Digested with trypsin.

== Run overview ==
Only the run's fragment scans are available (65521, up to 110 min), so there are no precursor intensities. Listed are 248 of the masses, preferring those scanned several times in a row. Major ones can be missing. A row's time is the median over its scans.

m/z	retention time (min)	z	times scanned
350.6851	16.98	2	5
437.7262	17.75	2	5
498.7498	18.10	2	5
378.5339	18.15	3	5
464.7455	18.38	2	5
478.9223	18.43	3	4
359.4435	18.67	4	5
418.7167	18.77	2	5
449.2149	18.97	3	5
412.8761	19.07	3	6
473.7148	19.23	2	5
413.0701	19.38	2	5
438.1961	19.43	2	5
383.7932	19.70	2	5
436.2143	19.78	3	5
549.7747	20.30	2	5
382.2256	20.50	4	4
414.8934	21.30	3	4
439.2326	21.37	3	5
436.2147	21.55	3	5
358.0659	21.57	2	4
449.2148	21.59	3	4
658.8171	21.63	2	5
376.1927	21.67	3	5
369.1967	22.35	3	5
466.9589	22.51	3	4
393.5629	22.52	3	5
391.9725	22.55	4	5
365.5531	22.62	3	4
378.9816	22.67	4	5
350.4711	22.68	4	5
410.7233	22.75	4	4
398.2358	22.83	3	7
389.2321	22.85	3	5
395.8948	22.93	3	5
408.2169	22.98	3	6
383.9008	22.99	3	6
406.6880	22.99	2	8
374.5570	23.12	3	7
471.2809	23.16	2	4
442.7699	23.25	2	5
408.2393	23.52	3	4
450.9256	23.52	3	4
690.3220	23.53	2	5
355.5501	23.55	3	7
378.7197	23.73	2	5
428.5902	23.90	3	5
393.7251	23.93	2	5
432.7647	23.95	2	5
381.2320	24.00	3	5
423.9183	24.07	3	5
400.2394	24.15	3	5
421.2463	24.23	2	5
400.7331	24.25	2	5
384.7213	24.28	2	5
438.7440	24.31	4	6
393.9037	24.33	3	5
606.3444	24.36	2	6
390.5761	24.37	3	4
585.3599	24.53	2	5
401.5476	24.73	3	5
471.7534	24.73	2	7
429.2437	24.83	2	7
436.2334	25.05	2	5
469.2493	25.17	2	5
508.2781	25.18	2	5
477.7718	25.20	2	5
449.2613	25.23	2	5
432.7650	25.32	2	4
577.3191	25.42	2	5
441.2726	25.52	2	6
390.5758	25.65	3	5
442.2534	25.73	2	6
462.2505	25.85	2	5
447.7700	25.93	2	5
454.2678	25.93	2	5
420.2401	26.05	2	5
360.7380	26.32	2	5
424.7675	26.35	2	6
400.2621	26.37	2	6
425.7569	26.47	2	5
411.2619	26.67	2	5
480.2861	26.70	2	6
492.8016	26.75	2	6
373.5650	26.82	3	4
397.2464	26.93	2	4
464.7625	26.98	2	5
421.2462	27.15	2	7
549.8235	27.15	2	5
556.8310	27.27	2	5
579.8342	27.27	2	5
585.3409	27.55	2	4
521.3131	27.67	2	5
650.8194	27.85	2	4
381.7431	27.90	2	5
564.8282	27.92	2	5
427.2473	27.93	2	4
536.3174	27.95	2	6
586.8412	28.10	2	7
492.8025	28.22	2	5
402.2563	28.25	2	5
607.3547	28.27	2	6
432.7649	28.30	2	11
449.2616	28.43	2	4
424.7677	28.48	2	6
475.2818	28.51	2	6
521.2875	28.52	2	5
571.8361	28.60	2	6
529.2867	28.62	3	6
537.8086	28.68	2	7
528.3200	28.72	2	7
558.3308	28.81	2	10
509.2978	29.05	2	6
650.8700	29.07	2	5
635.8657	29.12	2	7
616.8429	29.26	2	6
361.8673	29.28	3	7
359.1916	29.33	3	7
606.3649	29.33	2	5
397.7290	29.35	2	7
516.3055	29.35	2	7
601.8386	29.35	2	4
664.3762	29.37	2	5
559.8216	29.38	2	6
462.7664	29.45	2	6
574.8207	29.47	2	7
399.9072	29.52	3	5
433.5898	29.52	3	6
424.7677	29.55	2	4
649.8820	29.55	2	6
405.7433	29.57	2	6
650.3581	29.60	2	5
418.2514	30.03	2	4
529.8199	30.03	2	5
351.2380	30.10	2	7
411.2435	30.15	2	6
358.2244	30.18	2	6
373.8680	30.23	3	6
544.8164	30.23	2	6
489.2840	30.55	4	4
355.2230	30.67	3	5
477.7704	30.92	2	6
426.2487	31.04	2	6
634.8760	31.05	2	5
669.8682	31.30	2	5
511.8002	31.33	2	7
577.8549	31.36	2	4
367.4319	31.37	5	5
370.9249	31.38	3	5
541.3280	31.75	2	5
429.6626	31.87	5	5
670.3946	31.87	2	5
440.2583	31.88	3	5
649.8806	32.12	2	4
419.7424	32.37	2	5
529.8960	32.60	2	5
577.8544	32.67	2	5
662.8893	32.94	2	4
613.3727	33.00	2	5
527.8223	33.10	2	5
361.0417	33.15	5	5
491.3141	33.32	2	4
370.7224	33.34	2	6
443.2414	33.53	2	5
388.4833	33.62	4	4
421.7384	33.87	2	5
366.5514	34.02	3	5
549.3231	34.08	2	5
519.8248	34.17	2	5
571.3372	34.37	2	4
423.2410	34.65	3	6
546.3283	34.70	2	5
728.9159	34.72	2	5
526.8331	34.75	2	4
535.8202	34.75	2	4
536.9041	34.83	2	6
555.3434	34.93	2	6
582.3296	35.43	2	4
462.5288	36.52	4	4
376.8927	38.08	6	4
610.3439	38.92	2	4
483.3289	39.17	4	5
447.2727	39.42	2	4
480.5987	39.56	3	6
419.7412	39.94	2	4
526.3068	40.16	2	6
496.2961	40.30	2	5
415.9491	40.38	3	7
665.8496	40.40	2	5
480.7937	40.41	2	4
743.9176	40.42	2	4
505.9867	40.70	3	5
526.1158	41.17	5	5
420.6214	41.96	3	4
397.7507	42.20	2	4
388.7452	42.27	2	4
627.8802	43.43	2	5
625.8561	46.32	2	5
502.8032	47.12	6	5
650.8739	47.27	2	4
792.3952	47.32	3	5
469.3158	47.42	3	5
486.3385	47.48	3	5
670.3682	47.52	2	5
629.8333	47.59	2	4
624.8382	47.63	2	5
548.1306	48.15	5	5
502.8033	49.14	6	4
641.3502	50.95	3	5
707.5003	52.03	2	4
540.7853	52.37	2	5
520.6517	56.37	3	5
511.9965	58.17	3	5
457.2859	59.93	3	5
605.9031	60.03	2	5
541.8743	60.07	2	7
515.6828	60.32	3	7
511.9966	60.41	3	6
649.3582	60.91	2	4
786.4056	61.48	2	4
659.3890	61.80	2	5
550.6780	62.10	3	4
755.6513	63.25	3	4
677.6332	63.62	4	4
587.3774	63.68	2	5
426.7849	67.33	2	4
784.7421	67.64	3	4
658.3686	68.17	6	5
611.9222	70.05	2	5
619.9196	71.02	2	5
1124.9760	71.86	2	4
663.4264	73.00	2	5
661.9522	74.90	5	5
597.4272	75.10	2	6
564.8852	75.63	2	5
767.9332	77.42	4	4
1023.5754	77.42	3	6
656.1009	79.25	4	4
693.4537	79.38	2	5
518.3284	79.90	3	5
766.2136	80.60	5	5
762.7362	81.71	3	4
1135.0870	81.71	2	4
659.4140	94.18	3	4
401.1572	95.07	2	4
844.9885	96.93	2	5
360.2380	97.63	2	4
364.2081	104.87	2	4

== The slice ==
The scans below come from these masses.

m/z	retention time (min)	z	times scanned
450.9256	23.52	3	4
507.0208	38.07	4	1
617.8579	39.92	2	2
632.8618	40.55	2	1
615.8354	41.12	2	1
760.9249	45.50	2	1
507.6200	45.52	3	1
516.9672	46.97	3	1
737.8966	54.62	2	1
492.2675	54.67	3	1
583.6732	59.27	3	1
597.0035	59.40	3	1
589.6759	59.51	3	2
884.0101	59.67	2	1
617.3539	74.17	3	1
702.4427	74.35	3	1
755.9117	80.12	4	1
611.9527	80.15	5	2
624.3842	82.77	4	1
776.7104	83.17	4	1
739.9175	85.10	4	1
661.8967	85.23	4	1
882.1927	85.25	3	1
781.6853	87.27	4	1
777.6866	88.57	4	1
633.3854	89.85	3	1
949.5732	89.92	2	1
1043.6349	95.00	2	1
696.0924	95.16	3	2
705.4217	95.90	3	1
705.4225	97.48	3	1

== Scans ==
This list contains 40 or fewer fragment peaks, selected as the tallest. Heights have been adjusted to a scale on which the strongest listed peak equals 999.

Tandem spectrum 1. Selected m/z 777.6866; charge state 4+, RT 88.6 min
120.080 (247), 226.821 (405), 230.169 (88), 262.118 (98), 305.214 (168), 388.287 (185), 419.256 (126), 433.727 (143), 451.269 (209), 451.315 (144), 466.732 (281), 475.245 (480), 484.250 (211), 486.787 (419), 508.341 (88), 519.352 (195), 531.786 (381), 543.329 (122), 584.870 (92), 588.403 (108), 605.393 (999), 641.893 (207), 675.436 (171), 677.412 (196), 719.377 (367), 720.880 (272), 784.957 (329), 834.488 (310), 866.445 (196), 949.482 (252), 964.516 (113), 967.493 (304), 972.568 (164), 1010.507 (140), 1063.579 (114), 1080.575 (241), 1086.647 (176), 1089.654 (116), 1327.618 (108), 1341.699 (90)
Best candidate: [TMTpro]-NWNFTLFNVVSQANMK[TMTpro]PGK[TMTpro] 99%
Explained peaks: 120.080 is Imm-F; 262.118 is internal NF; 305.214 is whole tag; 419.256 is b1; 451.315 is y1; 508.341 is y2; 519.352 is y4(2+); 584.870 is y5(2+); 605.393 is y3; 641.893 is y6(2+); 677.412 is y7(2+); 719.377 is b3; 784.957 is y9(2+); 834.488 is y10(2+); 866.445 is b4; 949.482 is b5-H2O; 967.493 is b5; 1080.575 is b6; 1341.699 is b8

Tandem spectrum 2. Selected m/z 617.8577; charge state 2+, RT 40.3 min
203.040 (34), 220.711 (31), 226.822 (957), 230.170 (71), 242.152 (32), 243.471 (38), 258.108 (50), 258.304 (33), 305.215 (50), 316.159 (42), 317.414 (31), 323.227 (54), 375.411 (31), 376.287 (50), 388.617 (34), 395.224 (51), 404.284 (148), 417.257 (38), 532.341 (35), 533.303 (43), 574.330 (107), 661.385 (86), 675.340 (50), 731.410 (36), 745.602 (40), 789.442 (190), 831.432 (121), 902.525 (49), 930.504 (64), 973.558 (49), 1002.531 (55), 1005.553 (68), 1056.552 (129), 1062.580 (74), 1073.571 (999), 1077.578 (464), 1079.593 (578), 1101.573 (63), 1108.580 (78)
Best candidate: [TMTpro]-VQEQLASR 99%
Explained peaks: 305.215 is whole tag; 316.159 is y3-NH3; 376.287 is a1; 404.284 is b1; 532.341 is b2; 574.330 is y5; 661.385 is b3; 789.442 is b4; 831.432 is y7; 902.525 is b5; 973.558 is b6

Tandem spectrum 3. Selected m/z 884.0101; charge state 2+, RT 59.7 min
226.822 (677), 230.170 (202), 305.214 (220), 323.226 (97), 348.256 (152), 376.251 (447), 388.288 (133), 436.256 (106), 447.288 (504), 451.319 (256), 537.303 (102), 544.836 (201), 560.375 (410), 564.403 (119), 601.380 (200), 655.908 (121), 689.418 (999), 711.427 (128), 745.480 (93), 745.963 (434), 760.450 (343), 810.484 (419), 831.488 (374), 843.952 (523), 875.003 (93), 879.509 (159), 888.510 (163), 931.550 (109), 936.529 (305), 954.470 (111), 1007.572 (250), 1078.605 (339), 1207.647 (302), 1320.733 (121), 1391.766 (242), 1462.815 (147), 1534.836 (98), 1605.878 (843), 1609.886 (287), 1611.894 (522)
Best candidate: [TMTpro]-AAIEAAGGK[TMTpro]IEE 99%
Explained peaks: 305.214 is whole tag; 348.256 is a1; 376.251 is b1; 447.288 is b2; 560.375 is b3; 689.418 is b4; 745.963 is b10(2+); 760.450 is b5; 810.484 is b11(2+); 831.488 is b6; 875.003 is parent-H2O(2+); 879.509 is y5; 888.510 is b7; 936.529 is y6; 1007.572 is y7; 1078.605 is y8; 1207.647 is y9; 1320.733 is y10; 1391.766 is y11

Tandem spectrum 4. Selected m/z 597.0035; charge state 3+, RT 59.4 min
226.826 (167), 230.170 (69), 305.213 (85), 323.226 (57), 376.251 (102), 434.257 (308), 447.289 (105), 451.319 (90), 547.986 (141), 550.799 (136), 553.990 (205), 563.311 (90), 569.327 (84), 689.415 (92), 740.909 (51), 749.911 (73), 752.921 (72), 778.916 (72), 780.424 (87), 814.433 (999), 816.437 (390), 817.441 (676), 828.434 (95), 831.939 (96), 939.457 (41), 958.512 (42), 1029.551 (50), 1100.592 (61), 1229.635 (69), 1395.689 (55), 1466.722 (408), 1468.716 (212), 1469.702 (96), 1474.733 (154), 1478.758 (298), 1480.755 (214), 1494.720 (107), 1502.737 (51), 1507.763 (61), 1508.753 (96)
Best candidate: [TMTpro]-AAIEAAGGK[TMTpro]IEE with a sodium ion in place of a proton (+21.982 Da) (unlocalised) 40%
Explained peaks: 305.213 is whole tag; 376.251 is b1; 447.289 is b2; 550.799 is y8(2+); 689.415 is b4; 958.512 is y6; 1029.551 is y7; 1100.592 is y8; 1229.635 is y9

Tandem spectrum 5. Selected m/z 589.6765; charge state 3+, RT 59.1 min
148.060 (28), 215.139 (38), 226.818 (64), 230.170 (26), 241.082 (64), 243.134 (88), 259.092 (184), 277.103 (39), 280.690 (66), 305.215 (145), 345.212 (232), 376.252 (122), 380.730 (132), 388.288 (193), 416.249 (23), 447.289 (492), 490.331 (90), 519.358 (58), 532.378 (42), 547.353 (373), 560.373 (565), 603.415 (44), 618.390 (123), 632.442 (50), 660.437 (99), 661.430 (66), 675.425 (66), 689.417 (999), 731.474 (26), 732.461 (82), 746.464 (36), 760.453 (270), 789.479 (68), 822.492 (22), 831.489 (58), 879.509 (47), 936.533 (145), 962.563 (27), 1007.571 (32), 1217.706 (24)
Same neutral mass as scan 3, in a different charge state. Recurring here: scan 3's b2, b3, b4, b5, b6, y5, y6 and y7.
Best candidate: [TMTpro]-AAIEAAGGK[TMTpro]IEE 99%
Explained peaks: 148.060 is y1; 215.139 is internal IE-CO; 243.134 is internal IE; 259.092 is y2-H2O; 277.103 is y2; 305.215 is whole tag; 376.252 is b1; 447.289 is b2; 490.331 is internal GK[TMTpro]; 532.378 is a3; 547.353 is internal GGK[TMTpro]; 560.373 is b3; 603.415 is internal GK[TMTpro]I; 618.390 is internal AGGK[TMTpro]; 660.437 is internal GGK[TMTpro]I; 689.417 is b4; 732.461 is a5; 760.453 is b5; 822.492 is y4; 831.489 is b6; 879.509 is y5; 936.533 is y6; 1007.571 is y7

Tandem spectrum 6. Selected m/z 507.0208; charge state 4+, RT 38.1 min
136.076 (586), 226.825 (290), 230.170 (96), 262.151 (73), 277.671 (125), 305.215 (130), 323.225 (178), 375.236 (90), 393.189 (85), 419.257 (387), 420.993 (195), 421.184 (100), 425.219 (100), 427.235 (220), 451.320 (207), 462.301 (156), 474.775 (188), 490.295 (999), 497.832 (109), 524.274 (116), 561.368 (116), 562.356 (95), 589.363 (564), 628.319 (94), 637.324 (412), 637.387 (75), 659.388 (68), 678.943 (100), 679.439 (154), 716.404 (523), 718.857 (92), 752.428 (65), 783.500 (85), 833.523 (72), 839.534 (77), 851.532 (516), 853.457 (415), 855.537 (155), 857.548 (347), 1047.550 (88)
Best candidate: [TMTpro]-NAVYPEGHHGNAVLSR 99%
Explained peaks: 136.076 is Imm-Y; 262.151 is y2; 305.215 is whole tag; 375.236 is y3; 419.257 is b1; 421.184 is internal PEGH; 425.219 is y12(3+); 427.235 is y8(2+); 462.301 is a2; 490.295 is b2; 524.274 is y10(2+); 561.368 is a3; 589.363 is b3; 628.319 is y12-H2O(2+); 637.324 is y12(2+); 659.388 is y6; 716.404 is y7; 718.857 is y13(2+); 752.428 is b4; 853.457 is y8; 1047.550 is y10

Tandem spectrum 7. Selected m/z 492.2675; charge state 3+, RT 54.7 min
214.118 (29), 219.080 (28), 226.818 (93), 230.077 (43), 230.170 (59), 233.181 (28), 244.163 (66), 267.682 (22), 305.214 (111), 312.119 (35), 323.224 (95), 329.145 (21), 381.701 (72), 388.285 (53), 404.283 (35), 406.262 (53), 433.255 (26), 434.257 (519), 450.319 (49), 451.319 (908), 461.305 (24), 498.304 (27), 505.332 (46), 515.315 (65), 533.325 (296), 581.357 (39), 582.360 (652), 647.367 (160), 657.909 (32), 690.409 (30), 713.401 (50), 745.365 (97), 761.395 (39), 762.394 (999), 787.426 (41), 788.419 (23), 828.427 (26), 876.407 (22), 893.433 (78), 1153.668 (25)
Best candidate: [TMTpro]-EVNDMMK[TMTpro] 99%
Explained peaks: 214.118 is internal VN; 230.077 is internal ND; 305.214 is whole tag; 329.145 is internal VND; 406.262 is a1; 434.257 is b1; 451.319 is y1; 505.332 is a2; 515.315 is b2-H2O; 533.325 is b2; 582.360 is y2; 647.367 is b3; 713.401 is y3; 745.365 is b4-NH3; 762.394 is b4; 828.427 is y4; 876.407 is b5-NH3; 893.433 is b5

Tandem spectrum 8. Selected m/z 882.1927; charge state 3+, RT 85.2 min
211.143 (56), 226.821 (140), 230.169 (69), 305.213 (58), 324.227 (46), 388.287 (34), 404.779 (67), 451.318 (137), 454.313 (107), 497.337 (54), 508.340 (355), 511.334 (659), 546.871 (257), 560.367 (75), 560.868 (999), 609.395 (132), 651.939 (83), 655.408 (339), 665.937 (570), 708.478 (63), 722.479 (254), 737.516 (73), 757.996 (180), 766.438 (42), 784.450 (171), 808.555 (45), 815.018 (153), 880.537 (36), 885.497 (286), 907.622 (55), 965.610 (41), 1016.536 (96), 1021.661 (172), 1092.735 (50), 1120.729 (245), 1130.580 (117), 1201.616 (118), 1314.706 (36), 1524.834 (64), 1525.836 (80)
Best candidate: [TMTpro]-K[TMTpro]AVNVPLLANMTEFGK[TMTpro] 99%
Explained peaks: 211.143 is internal PL; 305.213 is whole tag; 324.227 is internal PLL; 404.779 is b2(2+); 451.318 is y1; 454.313 is b3(2+); 508.340 is y2; 511.334 is b4(2+); 560.868 is b5(2+); 609.395 is b6(2+); 655.408 is y3; 665.937 is b7(2+); 722.479 is b8(2+); 737.516 is b1; 757.996 is b9(2+); 766.438 is y4-H2O; 784.450 is y4; 808.555 is b2; 815.018 is b10(2+); 880.537 is b11(2+); 885.497 is y5; 907.622 is b3; 1016.536 is y6; 1021.661 is b4; 1092.735 is a5; 1120.729 is b5; 1130.580 is y7; 1201.616 is y8; 1314.706 is y9; 1524.834 is y11; 1525.836 is y11 iso1

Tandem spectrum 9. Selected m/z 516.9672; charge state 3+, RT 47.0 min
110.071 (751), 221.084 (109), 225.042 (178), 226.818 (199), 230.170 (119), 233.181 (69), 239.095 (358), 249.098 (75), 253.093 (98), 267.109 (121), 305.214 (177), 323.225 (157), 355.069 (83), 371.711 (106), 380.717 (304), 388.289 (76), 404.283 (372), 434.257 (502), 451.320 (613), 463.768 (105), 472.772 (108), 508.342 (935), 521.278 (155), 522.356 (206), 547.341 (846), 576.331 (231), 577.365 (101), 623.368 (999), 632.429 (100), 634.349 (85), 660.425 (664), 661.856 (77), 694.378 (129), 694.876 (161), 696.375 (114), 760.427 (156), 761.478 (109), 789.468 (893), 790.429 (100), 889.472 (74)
Best candidate: [TMTpro]-ELIEHN[Deamidated]GK[TMTpro] 99%
Explained peaks: 110.071 is Imm-H; 249.098 is internal EH-H2O; 253.093 is internal HN[Deamidated]; 267.109 is internal EH; 305.214 is whole tag; 380.717 is y4(2+); 434.257 is b1; 451.320 is y1; 463.768 is b5(2+); 508.342 is y2; 521.278 is b6(2+); 547.341 is b2; 623.368 is y3; 632.429 is a3; 660.425 is b3; 760.427 is y4; 761.478 is a4; 789.468 is b4; 889.472 is y5

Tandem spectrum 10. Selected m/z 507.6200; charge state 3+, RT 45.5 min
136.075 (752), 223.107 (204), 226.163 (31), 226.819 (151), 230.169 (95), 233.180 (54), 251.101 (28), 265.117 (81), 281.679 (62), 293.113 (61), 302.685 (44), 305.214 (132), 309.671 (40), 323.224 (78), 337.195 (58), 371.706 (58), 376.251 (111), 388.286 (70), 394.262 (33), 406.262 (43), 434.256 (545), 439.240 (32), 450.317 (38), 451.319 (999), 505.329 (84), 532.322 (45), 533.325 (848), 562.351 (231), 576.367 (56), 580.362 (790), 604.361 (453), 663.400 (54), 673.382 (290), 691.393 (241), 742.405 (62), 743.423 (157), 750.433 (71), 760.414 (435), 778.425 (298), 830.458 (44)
Best candidate: [TMTpro]-EVASSYEK[TMTpro] 99%
Explained peaks: 136.075 is Imm-Y; 223.107 is internal SY-CO; 226.163 is y1(2+); 251.101 is internal SY; 265.117 is internal YE-CO; 281.679 is y2-H2O(2+); 293.113 is internal YE; 305.214 is whole tag; 406.262 is a1; 434.256 is b1; 451.319 is y1; 505.329 is a2; 533.325 is b2; 562.351 is y2-H2O; 576.367 is a3; 580.362 is y2; 604.361 is b3; 663.400 is a4; 673.382 is b4-H2O; 691.393 is b4; 743.423 is y3; 750.433 is a5; 760.414 is b5-H2O; 778.425 is b5; 830.458 is y4

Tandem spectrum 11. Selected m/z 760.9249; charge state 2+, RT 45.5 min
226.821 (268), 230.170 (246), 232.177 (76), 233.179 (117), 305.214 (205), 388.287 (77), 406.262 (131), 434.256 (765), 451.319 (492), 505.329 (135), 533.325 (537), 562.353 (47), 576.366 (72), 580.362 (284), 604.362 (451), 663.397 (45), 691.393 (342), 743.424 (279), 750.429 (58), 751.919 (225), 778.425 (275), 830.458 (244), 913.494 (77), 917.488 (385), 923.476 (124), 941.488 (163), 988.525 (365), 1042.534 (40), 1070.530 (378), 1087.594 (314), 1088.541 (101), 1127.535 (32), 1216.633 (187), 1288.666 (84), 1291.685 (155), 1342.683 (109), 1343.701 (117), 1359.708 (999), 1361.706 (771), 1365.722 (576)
Same neutral mass as scan 10, in a different charge state and at about the same time. Shared peaks include that scan's b2, b3, b4, b5, y1, y2, y3 and y4.
Best candidate: [TMTpro]-EVASSYEK[TMTpro] 99%
Explained peaks: 305.214 is whole tag; 406.262 is a1; 434.256 is b1; 451.319 is y1; 505.329 is a2; 533.325 is b2; 562.353 is y2-H2O; 576.366 is a3; 580.362 is y2; 604.362 is b3; 663.397 is a4; 691.393 is b4; 743.424 is y3; 750.429 is a5; 751.919 is parent-H2O(2+); 778.425 is b5; 830.458 is y4; 913.494 is a6; 917.488 is y5; 923.476 is b6-H2O; 941.488 is b6; 988.525 is y6; 1042.534 is a7; 1070.530 is b7; 1087.594 is y7

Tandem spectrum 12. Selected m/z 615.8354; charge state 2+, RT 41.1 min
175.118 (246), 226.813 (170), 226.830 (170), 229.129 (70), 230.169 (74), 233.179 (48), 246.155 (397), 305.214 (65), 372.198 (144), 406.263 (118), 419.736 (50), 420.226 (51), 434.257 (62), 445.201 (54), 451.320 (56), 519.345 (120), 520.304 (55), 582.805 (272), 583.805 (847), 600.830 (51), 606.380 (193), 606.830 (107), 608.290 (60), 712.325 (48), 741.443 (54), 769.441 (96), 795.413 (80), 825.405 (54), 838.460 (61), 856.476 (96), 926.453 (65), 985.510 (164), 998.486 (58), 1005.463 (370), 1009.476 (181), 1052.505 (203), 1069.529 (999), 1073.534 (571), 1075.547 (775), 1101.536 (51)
Best candidate: [TMTpro]-TISYSEAR 99%
Explained peaks: 175.118 is y1; 229.129 is y2-NH3; 246.155 is y2; 305.214 is whole tag; 406.263 is b1; 445.201 is y4-NH3; 519.345 is b2; 606.380 is b3; 606.830 is parent-H2O(2+); 712.325 is y6; 741.443 is a4; 769.441 is b4; 825.405 is y7; 838.460 is b5-H2O; 856.476 is b5; 985.510 is b6

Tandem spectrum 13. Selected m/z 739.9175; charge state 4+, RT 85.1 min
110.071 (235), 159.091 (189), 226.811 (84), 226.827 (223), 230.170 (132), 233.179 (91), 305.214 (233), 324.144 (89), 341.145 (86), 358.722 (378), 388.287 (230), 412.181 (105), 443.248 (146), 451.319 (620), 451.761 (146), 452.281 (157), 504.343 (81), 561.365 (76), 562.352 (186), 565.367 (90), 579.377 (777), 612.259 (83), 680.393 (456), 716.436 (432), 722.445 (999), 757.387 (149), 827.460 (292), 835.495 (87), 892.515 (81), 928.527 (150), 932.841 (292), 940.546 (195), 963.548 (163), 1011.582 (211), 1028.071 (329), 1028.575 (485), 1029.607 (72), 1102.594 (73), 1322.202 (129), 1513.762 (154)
Best candidate: [TMTpro]-FLDFLAK[TMTpro]PENAAEWHQK[TMTpro] 99%
Explained peaks: 110.071 is Imm-H; 159.091 is Imm-W; 305.214 is whole tag; 324.144 is internal WH; 341.145 is internal PEN; 358.722 is y3(2+); 412.181 is internal PENA; 443.248 is y4-NH3(2+); 451.319 is y1; 451.761 is y4(2+); 452.281 is b1; 504.343 is internal AK[TMTpro]; 561.365 is y2-H2O; 562.352 is y2-NH3; 565.367 is b2; 579.377 is y2; 612.259 is internal PENAAE; 680.393 is b3; 716.436 is y3; 722.445 is b7(2+); 757.387 is y10(2+); 827.460 is b4; 835.495 is b9(2+); 892.515 is b10(2+); 940.546 is b5; 963.548 is b12(2+); 1011.582 is b6; 1028.071 is b13(2+); 1028.575 is b13(2+) iso1; 1102.594 is y6; 1513.762 is y10

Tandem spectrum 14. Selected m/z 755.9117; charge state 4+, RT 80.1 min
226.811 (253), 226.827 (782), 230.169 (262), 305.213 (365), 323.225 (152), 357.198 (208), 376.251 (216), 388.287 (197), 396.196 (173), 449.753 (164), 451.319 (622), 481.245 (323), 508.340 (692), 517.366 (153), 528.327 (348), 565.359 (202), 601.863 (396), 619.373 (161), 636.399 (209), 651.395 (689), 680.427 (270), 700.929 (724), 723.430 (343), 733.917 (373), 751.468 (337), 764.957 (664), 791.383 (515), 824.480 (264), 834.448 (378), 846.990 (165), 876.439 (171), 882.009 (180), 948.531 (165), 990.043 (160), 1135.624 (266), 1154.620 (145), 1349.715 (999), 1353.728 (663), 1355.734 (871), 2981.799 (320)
Best candidate: [TMTpro]-GFNK[TMTpro]FVVQYATDSMTSQGK[TMTpro] 99%
Explained peaks: 305.213 is whole tag; 451.319 is y1; 508.340 is y2; 528.327 is b4(2+); 601.863 is b5(2+); 619.373 is y3-NH3; 636.399 is y3; 651.395 is b6(2+); 700.929 is b7(2+); 723.430 is y4; 764.957 is b8(2+); 824.480 is y5; 882.009 is b10(2+); 990.043 is b12(2+)

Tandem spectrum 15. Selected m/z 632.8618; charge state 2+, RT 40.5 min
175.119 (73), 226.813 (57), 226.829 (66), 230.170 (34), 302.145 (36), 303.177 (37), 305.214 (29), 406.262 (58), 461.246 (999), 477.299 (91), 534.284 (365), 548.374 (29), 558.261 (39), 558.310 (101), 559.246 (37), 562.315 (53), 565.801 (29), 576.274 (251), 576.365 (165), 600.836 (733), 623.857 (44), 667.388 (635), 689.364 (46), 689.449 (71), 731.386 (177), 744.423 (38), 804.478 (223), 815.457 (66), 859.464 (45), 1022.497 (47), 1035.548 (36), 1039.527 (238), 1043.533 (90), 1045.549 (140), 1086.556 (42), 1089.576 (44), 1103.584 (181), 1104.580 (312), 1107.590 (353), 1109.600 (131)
Best candidate: [TMTpro]-LASLDASQR 30%
Explained peaks: 175.119 is y1; 303.177 is y2; 305.214 is whole tag; 461.246 is y4; 548.374 is a3; 558.261 is y5-H2O; 559.246 is y5-NH3; 576.274 is y5; 576.365 is b3; 623.857 is parent-H2O(2+); 689.449 is b4; 804.478 is b5

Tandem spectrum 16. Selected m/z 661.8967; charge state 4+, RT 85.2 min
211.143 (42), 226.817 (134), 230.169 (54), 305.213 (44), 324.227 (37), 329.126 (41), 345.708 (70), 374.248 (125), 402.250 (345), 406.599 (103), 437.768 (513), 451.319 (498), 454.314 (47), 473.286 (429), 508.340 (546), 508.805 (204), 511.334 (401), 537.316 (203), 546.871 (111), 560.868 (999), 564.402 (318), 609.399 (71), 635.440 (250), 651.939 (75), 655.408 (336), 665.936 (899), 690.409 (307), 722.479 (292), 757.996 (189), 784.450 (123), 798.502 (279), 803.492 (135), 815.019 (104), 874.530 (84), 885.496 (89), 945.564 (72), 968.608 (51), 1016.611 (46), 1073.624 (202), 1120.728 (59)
Same neutral mass as scan 8, in a different charge state and at about the same time. Recurring here: that scan's b8(2+), b9(2+), b10(2+), y1, y2, y3, y4 and y5.
Best candidate: [TMTpro]-K[TMTpro]AVNVPLLANMTEFGK[TMTpro] 99%
Explained peaks: 211.143 is internal PL; 305.213 is whole tag; 324.227 is internal PLL; 451.319 is y1; 454.314 is b3(2+); 508.340 is y2; 511.334 is b4(2+); 560.868 is b5(2+); 609.399 is b6(2+); 655.408 is y3; 665.936 is b7(2+); 722.479 is b8(2+); 757.996 is b9(2+); 784.450 is y4; 815.019 is b10(2+); 885.496 is y5; 1120.728 is b5
Apparently also in the isolation window: [TMTpro]-QSGILAAAGIYALK[TMTpro] [z=3] - 564.402 is y2; 635.440 is y3; 690.409 is b4; 798.502 is y4; 803.492 is b5; 874.530 is b6; 945.564 is b7; 968.608 is y6; 1073.624 is b9

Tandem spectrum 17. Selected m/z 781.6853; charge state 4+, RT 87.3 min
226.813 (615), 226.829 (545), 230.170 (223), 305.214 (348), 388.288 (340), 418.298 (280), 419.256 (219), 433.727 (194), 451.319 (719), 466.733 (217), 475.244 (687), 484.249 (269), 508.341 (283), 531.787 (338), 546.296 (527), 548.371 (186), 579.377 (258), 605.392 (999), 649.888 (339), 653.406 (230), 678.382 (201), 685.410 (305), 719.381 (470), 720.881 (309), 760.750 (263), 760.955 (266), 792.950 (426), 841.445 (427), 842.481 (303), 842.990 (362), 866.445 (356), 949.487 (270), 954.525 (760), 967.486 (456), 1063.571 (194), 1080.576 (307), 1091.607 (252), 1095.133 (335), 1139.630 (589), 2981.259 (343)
Relative to scan 1, this peptide measures about 15.99 Da heavier. Recurring here: scan 1's b1, b3, b4, b5, b6, y1, y2 and y3. Shifted by that mass, divided by the ion's charge: scan 1's y6(2+) to 649.888, y7(2+) to 685.410, y9(2+) to 792.950, y10(2+) to 842.481.
Best candidate: [TMTpro]-NWNFTLFNVVSQANM[Oxidation]K[TMTpro]PGK[TMTpro] 99%
Explained peaks: 305.214 is whole tag; 419.256 is b1; 451.319 is y1; 508.341 is y2; 605.392 is y3; 649.888 is y6(2+); 653.406 is y7-CH4SO(2+); 685.410 is y7(2+); 719.381 is b3; 760.955 is y9-CH4SO(2+); 792.950 is y9(2+); 842.481 is y10(2+); 842.990 is y10(2+) iso1; 866.445 is b4; 949.487 is b5-H2O; 967.486 is b5; 1080.576 is b6

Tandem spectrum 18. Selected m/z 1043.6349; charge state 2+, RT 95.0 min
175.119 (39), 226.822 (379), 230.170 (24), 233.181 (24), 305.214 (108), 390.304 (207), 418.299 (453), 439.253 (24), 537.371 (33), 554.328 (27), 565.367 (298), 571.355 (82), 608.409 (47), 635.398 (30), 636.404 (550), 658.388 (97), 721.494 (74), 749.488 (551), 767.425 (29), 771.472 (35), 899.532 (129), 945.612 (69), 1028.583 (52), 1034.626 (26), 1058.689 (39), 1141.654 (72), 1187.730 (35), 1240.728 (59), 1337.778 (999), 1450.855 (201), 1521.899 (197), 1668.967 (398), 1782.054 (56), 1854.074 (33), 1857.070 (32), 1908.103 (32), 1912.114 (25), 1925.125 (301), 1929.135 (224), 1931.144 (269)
Best candidate: [TMTpro]-IFALPVIEQISPVLSR 99%
Explained peaks: 175.119 is y1; 305.214 is whole tag; 390.304 is a1; 418.299 is b1; 439.253 is internal PVIE; 537.371 is a2; 554.328 is y5-NH3; 565.367 is b2; 571.355 is y5; 608.409 is a3; 636.404 is b3; 658.388 is y6; 721.494 is a4; 749.488 is b4; 771.472 is y7; 899.532 is y8; 945.612 is b6; 1028.583 is y9; 1034.626 is parent-H2O(2+); 1058.689 is b7; 1141.654 is y10; 1187.730 is b8; 1240.728 is y11; 1337.778 is y12; 1450.855 is y13; 1521.899 is y14; 1668.967 is y15

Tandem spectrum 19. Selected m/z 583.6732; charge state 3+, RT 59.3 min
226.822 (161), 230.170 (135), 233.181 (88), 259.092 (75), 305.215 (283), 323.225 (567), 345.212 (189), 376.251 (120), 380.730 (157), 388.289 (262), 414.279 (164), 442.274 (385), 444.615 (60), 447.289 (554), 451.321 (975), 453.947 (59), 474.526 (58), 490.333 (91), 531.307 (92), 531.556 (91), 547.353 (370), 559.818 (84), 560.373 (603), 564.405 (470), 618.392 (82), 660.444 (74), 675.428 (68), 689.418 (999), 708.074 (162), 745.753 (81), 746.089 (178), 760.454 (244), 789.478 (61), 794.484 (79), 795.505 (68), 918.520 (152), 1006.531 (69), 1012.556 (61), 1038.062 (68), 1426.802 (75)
Best candidate: [TMTpro]-AAIEAAGGK[TMTpro]IE[Dehydrated]E 40%; else [TMTpro]-AAIEAAGGK[TMTpro]IEE[Dehydrated] 40%
Explained peaks, assuming the first: 259.092 is y2; 305.215 is whole tag; 376.251 is b1; 447.289 is b2; 547.353 is internal GGK[TMTpro]; 560.373 is b3; 618.392 is internal AGGK[TMTpro]; 689.418 is b4; 760.454 is b5; 918.520 is y6

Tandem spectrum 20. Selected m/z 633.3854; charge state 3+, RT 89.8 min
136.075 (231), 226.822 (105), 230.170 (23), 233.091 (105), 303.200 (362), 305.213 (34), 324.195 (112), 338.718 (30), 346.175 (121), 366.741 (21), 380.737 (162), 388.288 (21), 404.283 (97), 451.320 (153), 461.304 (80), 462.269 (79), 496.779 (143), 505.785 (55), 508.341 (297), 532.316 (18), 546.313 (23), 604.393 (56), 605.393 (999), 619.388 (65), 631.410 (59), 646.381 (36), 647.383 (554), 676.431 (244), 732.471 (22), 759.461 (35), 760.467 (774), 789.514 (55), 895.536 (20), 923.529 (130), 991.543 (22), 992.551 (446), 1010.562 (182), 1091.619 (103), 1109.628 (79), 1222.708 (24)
Best candidate: [TMTpro]-VGWLYSVIAPGK[TMTpro] 99%
Explained peaks: 136.075 is Imm-Y; 303.200 is y3(2+); 305.213 is whole tag; 338.718 is y4(2+); 404.283 is b1; 451.320 is y1; 461.304 is b2; 508.341 is y2; 605.393 is y3; 619.388 is a3; 647.383 is b3; 676.431 is y4; 732.471 is a4; 760.467 is b4; 789.514 is y5; 895.536 is a5; 923.529 is b5; 992.551 is b6-H2O; 1010.562 is b6; 1091.619 is b7-H2O; 1109.628 is b7; 1222.708 is b8

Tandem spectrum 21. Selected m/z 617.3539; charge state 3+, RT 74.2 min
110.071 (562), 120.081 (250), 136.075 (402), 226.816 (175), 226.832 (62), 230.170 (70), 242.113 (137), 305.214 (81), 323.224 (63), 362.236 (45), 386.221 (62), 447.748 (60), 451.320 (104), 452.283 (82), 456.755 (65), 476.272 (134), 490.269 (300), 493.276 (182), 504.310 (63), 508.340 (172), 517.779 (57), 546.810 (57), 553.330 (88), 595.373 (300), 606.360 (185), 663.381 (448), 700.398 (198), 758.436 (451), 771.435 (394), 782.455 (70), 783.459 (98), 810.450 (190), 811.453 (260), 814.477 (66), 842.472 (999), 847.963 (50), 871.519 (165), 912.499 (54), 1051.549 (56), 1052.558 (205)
Best candidate: [TMTpro]-FTFAAHLYSGK[TMTpro] 99%
Explained peaks: 110.071 is Imm-H; 120.081 is Imm-F; 136.075 is Imm-Y; 305.214 is whole tag; 451.320 is y1; 452.283 is b1; 490.269 is b6(2+); 508.340 is y2; 546.810 is b7(2+); 553.330 is b2; 595.373 is y3; 700.398 is b3; 758.436 is y4; 771.435 is b4; 814.477 is a5; 842.472 is b5; 871.519 is y5

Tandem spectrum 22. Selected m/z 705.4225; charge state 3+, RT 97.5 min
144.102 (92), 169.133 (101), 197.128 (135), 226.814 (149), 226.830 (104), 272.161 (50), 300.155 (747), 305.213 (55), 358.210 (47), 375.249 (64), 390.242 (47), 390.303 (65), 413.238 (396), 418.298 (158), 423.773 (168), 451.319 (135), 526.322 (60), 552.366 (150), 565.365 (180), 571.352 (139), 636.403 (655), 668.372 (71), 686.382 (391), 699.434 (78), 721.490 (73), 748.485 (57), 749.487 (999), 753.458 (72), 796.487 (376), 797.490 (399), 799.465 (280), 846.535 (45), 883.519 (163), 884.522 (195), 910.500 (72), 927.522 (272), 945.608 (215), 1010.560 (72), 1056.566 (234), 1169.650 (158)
Against scan 18, the neutral mass is about 27.99 Da heavier. Recurring here: scan 18's b1, b2, b3, b4, b6 and y5. Moved by the same mass: scan 18's y6 to 686.382, y7 to 799.465, y8 to 927.522, y9 to 1056.566, y10 to 1169.650.
Best candidate: [TMTpro]-IFALPVIEQIS[Formyl]PVLSR 90%
Explained peaks: 169.133 is internal PV-CO; 197.128 is internal PV; 305.213 is whole tag; 358.210 is y3-NH3; 390.303 is a1; 418.298 is b1; 565.365 is b2; 571.352 is y5; 636.403 is b3; 668.372 is y6-H2O; 686.382 is y6; 721.490 is a4; 749.487 is b4; 799.465 is y7; 846.535 is b5; 910.500 is y8-NH3; 927.522 is y8; 945.608 is b6; 1056.566 is y9; 1169.650 is y10

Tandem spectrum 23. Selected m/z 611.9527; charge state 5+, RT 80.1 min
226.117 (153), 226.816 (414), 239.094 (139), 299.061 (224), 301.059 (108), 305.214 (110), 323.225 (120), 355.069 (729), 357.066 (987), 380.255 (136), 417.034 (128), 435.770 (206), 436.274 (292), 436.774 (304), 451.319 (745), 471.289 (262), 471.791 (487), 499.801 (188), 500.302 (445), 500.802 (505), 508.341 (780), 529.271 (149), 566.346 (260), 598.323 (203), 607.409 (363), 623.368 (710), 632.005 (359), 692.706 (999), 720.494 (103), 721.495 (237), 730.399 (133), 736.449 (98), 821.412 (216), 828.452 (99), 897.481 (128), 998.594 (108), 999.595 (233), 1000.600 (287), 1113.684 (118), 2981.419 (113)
Best candidate: [TMTpro]-WGASDVHFVRPVHTVTLLLGDK[TMTpro] 90%
Explained peaks: 305.214 is whole tag; 451.319 is y1; 529.271 is b7(2+); 566.346 is y2; 598.323 is b13(3+); 623.368 is y3; 632.005 is b14(3+); 736.449 is y4; 821.412 is b5; 828.452 is b12(2+)

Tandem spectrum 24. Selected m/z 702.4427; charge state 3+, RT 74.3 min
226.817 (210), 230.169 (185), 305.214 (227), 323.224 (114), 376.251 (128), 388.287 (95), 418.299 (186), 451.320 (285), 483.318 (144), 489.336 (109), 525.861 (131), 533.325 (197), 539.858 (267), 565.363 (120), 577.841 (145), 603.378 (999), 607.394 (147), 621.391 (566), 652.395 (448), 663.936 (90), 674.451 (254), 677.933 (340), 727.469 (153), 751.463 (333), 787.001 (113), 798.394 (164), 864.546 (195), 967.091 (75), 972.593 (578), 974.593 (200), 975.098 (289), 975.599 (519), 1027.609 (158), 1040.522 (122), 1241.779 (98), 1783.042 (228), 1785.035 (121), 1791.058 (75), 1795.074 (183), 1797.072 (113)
Best candidate: [TMTpro]-LDK[TMTpro]LYIVSNK[TMTpro] 99%
Explained peaks: 305.214 is whole tag; 418.299 is b1; 451.320 is y1; 483.318 is b3(2+); 533.325 is b2; 539.858 is b4(2+); 565.363 is y2; 621.391 is b5(2+); 652.395 is y3; 677.933 is b6(2+); 727.469 is b7(2+); 751.463 is y4; 787.001 is y8(2+); 864.546 is y5; 1027.609 is y6; 1241.779 is b5

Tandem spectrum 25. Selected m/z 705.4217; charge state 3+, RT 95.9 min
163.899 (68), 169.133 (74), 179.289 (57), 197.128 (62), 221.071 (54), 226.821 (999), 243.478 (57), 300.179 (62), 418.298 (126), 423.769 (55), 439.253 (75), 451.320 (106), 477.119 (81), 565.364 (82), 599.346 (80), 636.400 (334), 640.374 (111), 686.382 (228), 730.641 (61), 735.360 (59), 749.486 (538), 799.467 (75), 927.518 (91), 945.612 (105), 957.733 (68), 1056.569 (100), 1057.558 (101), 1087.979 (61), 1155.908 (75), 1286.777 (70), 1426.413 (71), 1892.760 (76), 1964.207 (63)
Same precursor as scan 22, but 2 min earlier. A modification may sit on another residue here, which would move the fragments between the two sites. The peaks in common include scan 22's b2, b3, b4, b6, y6, y7, y8 and y9.
Best candidate: [TMTpro]-IFALPVIEQISPVLS[Formyl]R 80%
Explained peaks: 169.133 is internal PV-CO; 197.128 is internal PV; 300.179 is y5(2+); 418.298 is b1; 439.253 is internal PVIE; 565.364 is b2; 599.346 is y5; 636.400 is b3; 686.382 is y6; 749.486 is b4; 799.467 is y7; 927.518 is y8; 945.612 is b6; 1056.569 is y9

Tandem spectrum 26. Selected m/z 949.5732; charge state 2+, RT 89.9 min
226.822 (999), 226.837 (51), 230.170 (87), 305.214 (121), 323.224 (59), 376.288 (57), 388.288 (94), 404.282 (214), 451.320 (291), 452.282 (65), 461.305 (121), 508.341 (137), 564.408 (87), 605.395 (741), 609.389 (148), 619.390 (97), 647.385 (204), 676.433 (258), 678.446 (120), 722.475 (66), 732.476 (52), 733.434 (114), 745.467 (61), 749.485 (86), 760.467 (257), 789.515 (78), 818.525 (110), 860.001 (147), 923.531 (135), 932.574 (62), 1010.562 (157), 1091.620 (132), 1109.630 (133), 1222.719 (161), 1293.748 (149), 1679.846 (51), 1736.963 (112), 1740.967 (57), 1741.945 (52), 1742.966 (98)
Same neutral mass as scan 20, in a different charge state and at about the same time. Shared peaks include that scan's b6, b7, b8, y1, y2, y3, y4 and y5.
Best candidate: [TMTpro]-VGWLYSVIAPGK[TMTpro] 99%
Explained peaks: 305.214 is whole tag; 376.288 is a1; 404.282 is b1; 451.320 is y1; 461.305 is b2; 508.341 is y2; 605.395 is y3; 619.390 is a3; 647.385 is b3; 676.433 is y4; 732.476 is a4; 760.467 is b4; 789.515 is y5; 923.531 is b5; 1010.562 is b6; 1091.620 is b7-H2O; 1109.630 is b7; 1222.719 is b8; 1293.748 is b9

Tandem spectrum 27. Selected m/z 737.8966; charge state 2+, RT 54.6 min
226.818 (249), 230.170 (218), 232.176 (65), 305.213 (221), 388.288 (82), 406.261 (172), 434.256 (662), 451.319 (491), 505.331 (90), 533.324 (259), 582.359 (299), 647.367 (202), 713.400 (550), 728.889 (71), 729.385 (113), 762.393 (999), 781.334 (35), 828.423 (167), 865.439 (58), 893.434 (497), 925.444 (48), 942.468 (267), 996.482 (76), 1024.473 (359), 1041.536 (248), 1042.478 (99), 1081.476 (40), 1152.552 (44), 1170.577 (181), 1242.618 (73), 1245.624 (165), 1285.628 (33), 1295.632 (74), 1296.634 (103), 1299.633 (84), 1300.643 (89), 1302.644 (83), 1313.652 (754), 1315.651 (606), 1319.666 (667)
The same neutral mass as scan 7, in a different charge state and at about the same time. Recurring here: scan 7's b2, b3, b4, b5, y1, y2, y3 and y4.
Best candidate: [TMTpro]-EVNDMMK[TMTpro] 99%
Explained peaks: 305.213 is whole tag; 406.261 is a1; 434.256 is b1; 451.319 is y1; 505.331 is a2; 533.324 is b2; 582.359 is y2; 647.367 is b3; 713.400 is y3; 728.889 is parent-H2O(2+); 729.385 is parent-NH3(2+); 762.393 is b4; 828.423 is y4; 865.439 is a5; 893.434 is b5; 925.444 is y5-NH3; 942.468 is y5; 996.482 is a6; 1024.473 is b6; 1041.536 is y6

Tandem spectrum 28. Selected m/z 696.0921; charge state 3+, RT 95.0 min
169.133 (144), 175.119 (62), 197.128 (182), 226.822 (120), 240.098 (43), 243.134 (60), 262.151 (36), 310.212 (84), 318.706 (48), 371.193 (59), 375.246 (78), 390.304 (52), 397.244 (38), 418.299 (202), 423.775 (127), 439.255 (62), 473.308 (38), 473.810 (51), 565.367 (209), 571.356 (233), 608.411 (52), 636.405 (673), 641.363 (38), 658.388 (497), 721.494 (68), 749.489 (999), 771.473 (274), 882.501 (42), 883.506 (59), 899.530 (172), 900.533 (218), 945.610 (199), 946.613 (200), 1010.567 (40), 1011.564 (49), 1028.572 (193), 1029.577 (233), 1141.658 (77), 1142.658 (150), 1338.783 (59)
Same neutral mass as scan 18, in a different charge state and at about the same time. Recurring here: scan 18's b6, y1, y5, y6, y7, y8, y9 and y10.
Best candidate: [TMTpro]-IFALPVIEQISPVLSR 99%
Explained peaks: 169.133 is internal PV-CO; 175.119 is y1; 197.128 is internal PV; 243.134 is internal IE; 262.151 is y2; 310.212 is internal LPV; 371.193 is internal IEQ; 390.304 is a1; 397.244 is internal ISPV; 418.299 is b1; 439.255 is internal PVIE; 565.367 is b2; 571.356 is y5; 608.411 is a3; 636.405 is b3; 641.363 is y6-NH3; 658.388 is y6; 721.494 is a4; 749.489 is b4; 771.473 is y7; 882.501 is y8-NH3; 899.530 is y8; 945.610 is b6; 946.613 is b6 iso1; 1010.567 is y9-H2O; 1011.564 is y9-H2O iso1; 1028.572 is y9; 1029.577 is y9 iso1; 1141.658 is y10

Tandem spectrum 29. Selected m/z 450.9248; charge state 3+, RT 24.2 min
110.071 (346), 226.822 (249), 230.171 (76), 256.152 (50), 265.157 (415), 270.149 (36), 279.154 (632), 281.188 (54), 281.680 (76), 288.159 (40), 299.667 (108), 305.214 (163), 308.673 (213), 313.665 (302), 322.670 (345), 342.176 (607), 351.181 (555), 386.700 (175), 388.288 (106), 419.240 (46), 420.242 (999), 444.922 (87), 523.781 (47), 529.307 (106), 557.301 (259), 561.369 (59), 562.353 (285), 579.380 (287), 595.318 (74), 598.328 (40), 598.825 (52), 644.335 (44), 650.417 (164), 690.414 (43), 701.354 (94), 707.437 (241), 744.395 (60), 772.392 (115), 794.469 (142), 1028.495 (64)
Best candidate: [TMTpro]-DHSGAQK[TMTpro] 99%
Explained peaks: 110.071 is Imm-H; 270.149 is b2-H2O(2+); 279.154 is b2(2+); 281.680 is y2-NH3(2+); 305.214 is whole tag; 313.665 is b3-H2O(2+); 322.670 is b3(2+); 342.176 is b4-H2O(2+); 351.181 is b4(2+); 386.700 is b5(2+); 420.242 is b1; 444.922 is parent-H2O(3+); 529.307 is a2; 557.301 is b2; 561.369 is y2-H2O; 562.353 is y2-NH3; 579.380 is y2; 644.335 is b3; 650.417 is y3; 690.414 is y4-NH3; 701.354 is b4; 707.437 is y4; 744.395 is a5; 772.392 is b5; 794.469 is y5

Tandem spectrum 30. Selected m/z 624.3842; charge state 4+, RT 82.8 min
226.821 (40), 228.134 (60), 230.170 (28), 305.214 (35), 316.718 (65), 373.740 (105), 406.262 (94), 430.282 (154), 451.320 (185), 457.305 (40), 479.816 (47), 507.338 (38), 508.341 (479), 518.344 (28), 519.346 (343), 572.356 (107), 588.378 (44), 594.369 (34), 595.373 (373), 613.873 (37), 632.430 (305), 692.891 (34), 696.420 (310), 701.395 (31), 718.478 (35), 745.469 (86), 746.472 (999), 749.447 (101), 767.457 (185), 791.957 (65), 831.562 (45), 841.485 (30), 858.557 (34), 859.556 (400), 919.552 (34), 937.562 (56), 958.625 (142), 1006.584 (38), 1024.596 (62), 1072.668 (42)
Best candidate: no confident match
Several fragments fit a peptide of similar m/z: [TMTpro]-TILNLVNAGNSASGLATSGK[TMTpro] [z=4] - 451.320 is y1; 508.341 is y2; 519.346 is b2; 595.373 is y3; 632.430 is b3; 696.420 is y4; 746.472 is b4; 767.457 is y5; 859.556 is b5; 937.562 is y7; 958.625 is b6; 1024.596 is y8; 1072.668 is b7

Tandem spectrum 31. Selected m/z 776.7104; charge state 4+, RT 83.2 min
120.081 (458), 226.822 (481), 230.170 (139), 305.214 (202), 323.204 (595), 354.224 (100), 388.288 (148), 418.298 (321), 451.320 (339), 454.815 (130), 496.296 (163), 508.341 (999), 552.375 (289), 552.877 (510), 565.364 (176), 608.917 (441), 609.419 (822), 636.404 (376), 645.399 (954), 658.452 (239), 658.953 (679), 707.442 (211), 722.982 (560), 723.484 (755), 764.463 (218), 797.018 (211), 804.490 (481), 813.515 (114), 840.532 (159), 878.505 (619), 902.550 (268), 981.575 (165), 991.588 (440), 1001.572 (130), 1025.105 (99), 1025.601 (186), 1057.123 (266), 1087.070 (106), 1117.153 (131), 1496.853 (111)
Best candidate: [TMTpro]-LFAAGNLPSK[TMTpro]PVWLEQVHGK[TMTpro] 99%
Explained peaks: 120.081 is Imm-F; 305.214 is whole tag; 323.204 is y3(2+); 418.298 is b1; 451.320 is y1; 508.341 is y2; 565.364 is b2; 636.404 is b3; 645.399 is y3; 707.442 is b4; 764.463 is b5; 804.490 is b10(2+); 813.515 is internal PSK[TMTpro]PV; 878.505 is b6; 902.550 is b12(2+); 991.588 is b7; 1001.572 is y6; 1057.123 is y13(2+); 1496.853 is y10

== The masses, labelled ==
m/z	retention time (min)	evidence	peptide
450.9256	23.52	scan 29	[TMTpro]-DHSGAQK[TMTpro]
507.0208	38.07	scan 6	[TMTpro]-NAVYPEGHHGNAVLSR
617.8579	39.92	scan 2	[TMTpro]-VQEQLASR
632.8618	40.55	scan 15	[TMTpro]-LASLDASQR (only a guess)
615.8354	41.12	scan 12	[TMTpro]-TISYSEAR
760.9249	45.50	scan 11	[TMTpro]-EVASSYEK[TMTpro]
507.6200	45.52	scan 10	[TMTpro]-EVASSYEK[TMTpro]
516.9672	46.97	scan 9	[TMTpro]-ELIEHN[Deamidated]GK[TMTpro]
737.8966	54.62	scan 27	[TMTpro]-EVNDMMK[TMTpro]
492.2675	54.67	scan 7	[TMTpro]-EVNDMMK[TMTpro]
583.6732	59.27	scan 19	[TMTpro]-AAIEAAGGK[TMTpro]IE[Dehydrated]E (site uncertain)
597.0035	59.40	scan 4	[TMTpro]-AAIEAAGGK[TMTpro]IEE with a sodium ion in place of a proton (+21.982 Da); the site is not settled (only a guess)
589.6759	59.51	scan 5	[TMTpro]-AAIEAAGGK[TMTpro]IEE
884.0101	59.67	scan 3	[TMTpro]-AAIEAAGGK[TMTpro]IEE
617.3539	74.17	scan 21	[TMTpro]-FTFAAHLYSGK[TMTpro]
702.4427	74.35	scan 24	[TMTpro]-LDK[TMTpro]LYIVSNK[TMTpro]
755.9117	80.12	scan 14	[TMTpro]-GFNK[TMTpro]FVVQYATDSMTSQGK[TMTpro]
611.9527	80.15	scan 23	[TMTpro]-WGASDVHFVRPVHTVTLLLGDK[TMTpro]
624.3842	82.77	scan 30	no label
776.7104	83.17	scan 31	[TMTpro]-LFAAGNLPSK[TMTpro]PVWLEQVHGK[TMTpro]
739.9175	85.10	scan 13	[TMTpro]-FLDFLAK[TMTpro]PENAAEWHQK[TMTpro]
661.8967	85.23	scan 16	[TMTpro]-K[TMTpro]AVNVPLLANMTEFGK[TMTpro]
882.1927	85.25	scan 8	[TMTpro]-K[TMTpro]AVNVPLLANMTEFGK[TMTpro]
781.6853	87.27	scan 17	[TMTpro]-NWNFTLFNVVSQANM[Oxidation]K[TMTpro]PGK[TMTpro]
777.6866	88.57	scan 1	[TMTpro]-NWNFTLFNVVSQANMK[TMTpro]PGK[TMTpro]
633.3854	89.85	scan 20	[TMTpro]-VGWLYSVIAPGK[TMTpro]
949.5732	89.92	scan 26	[TMTpro]-VGWLYSVIAPGK[TMTpro]
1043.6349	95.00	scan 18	[TMTpro]-IFALPVIEQISPVLSR
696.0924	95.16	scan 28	[TMTpro]-IFALPVIEQISPVLSR
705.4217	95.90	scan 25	[TMTpro]-IFALPVIEQISPVLS[Formyl]R (uncertain)
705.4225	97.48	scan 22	[TMTpro]-IFALPVIEQIS[Formyl]PVLSR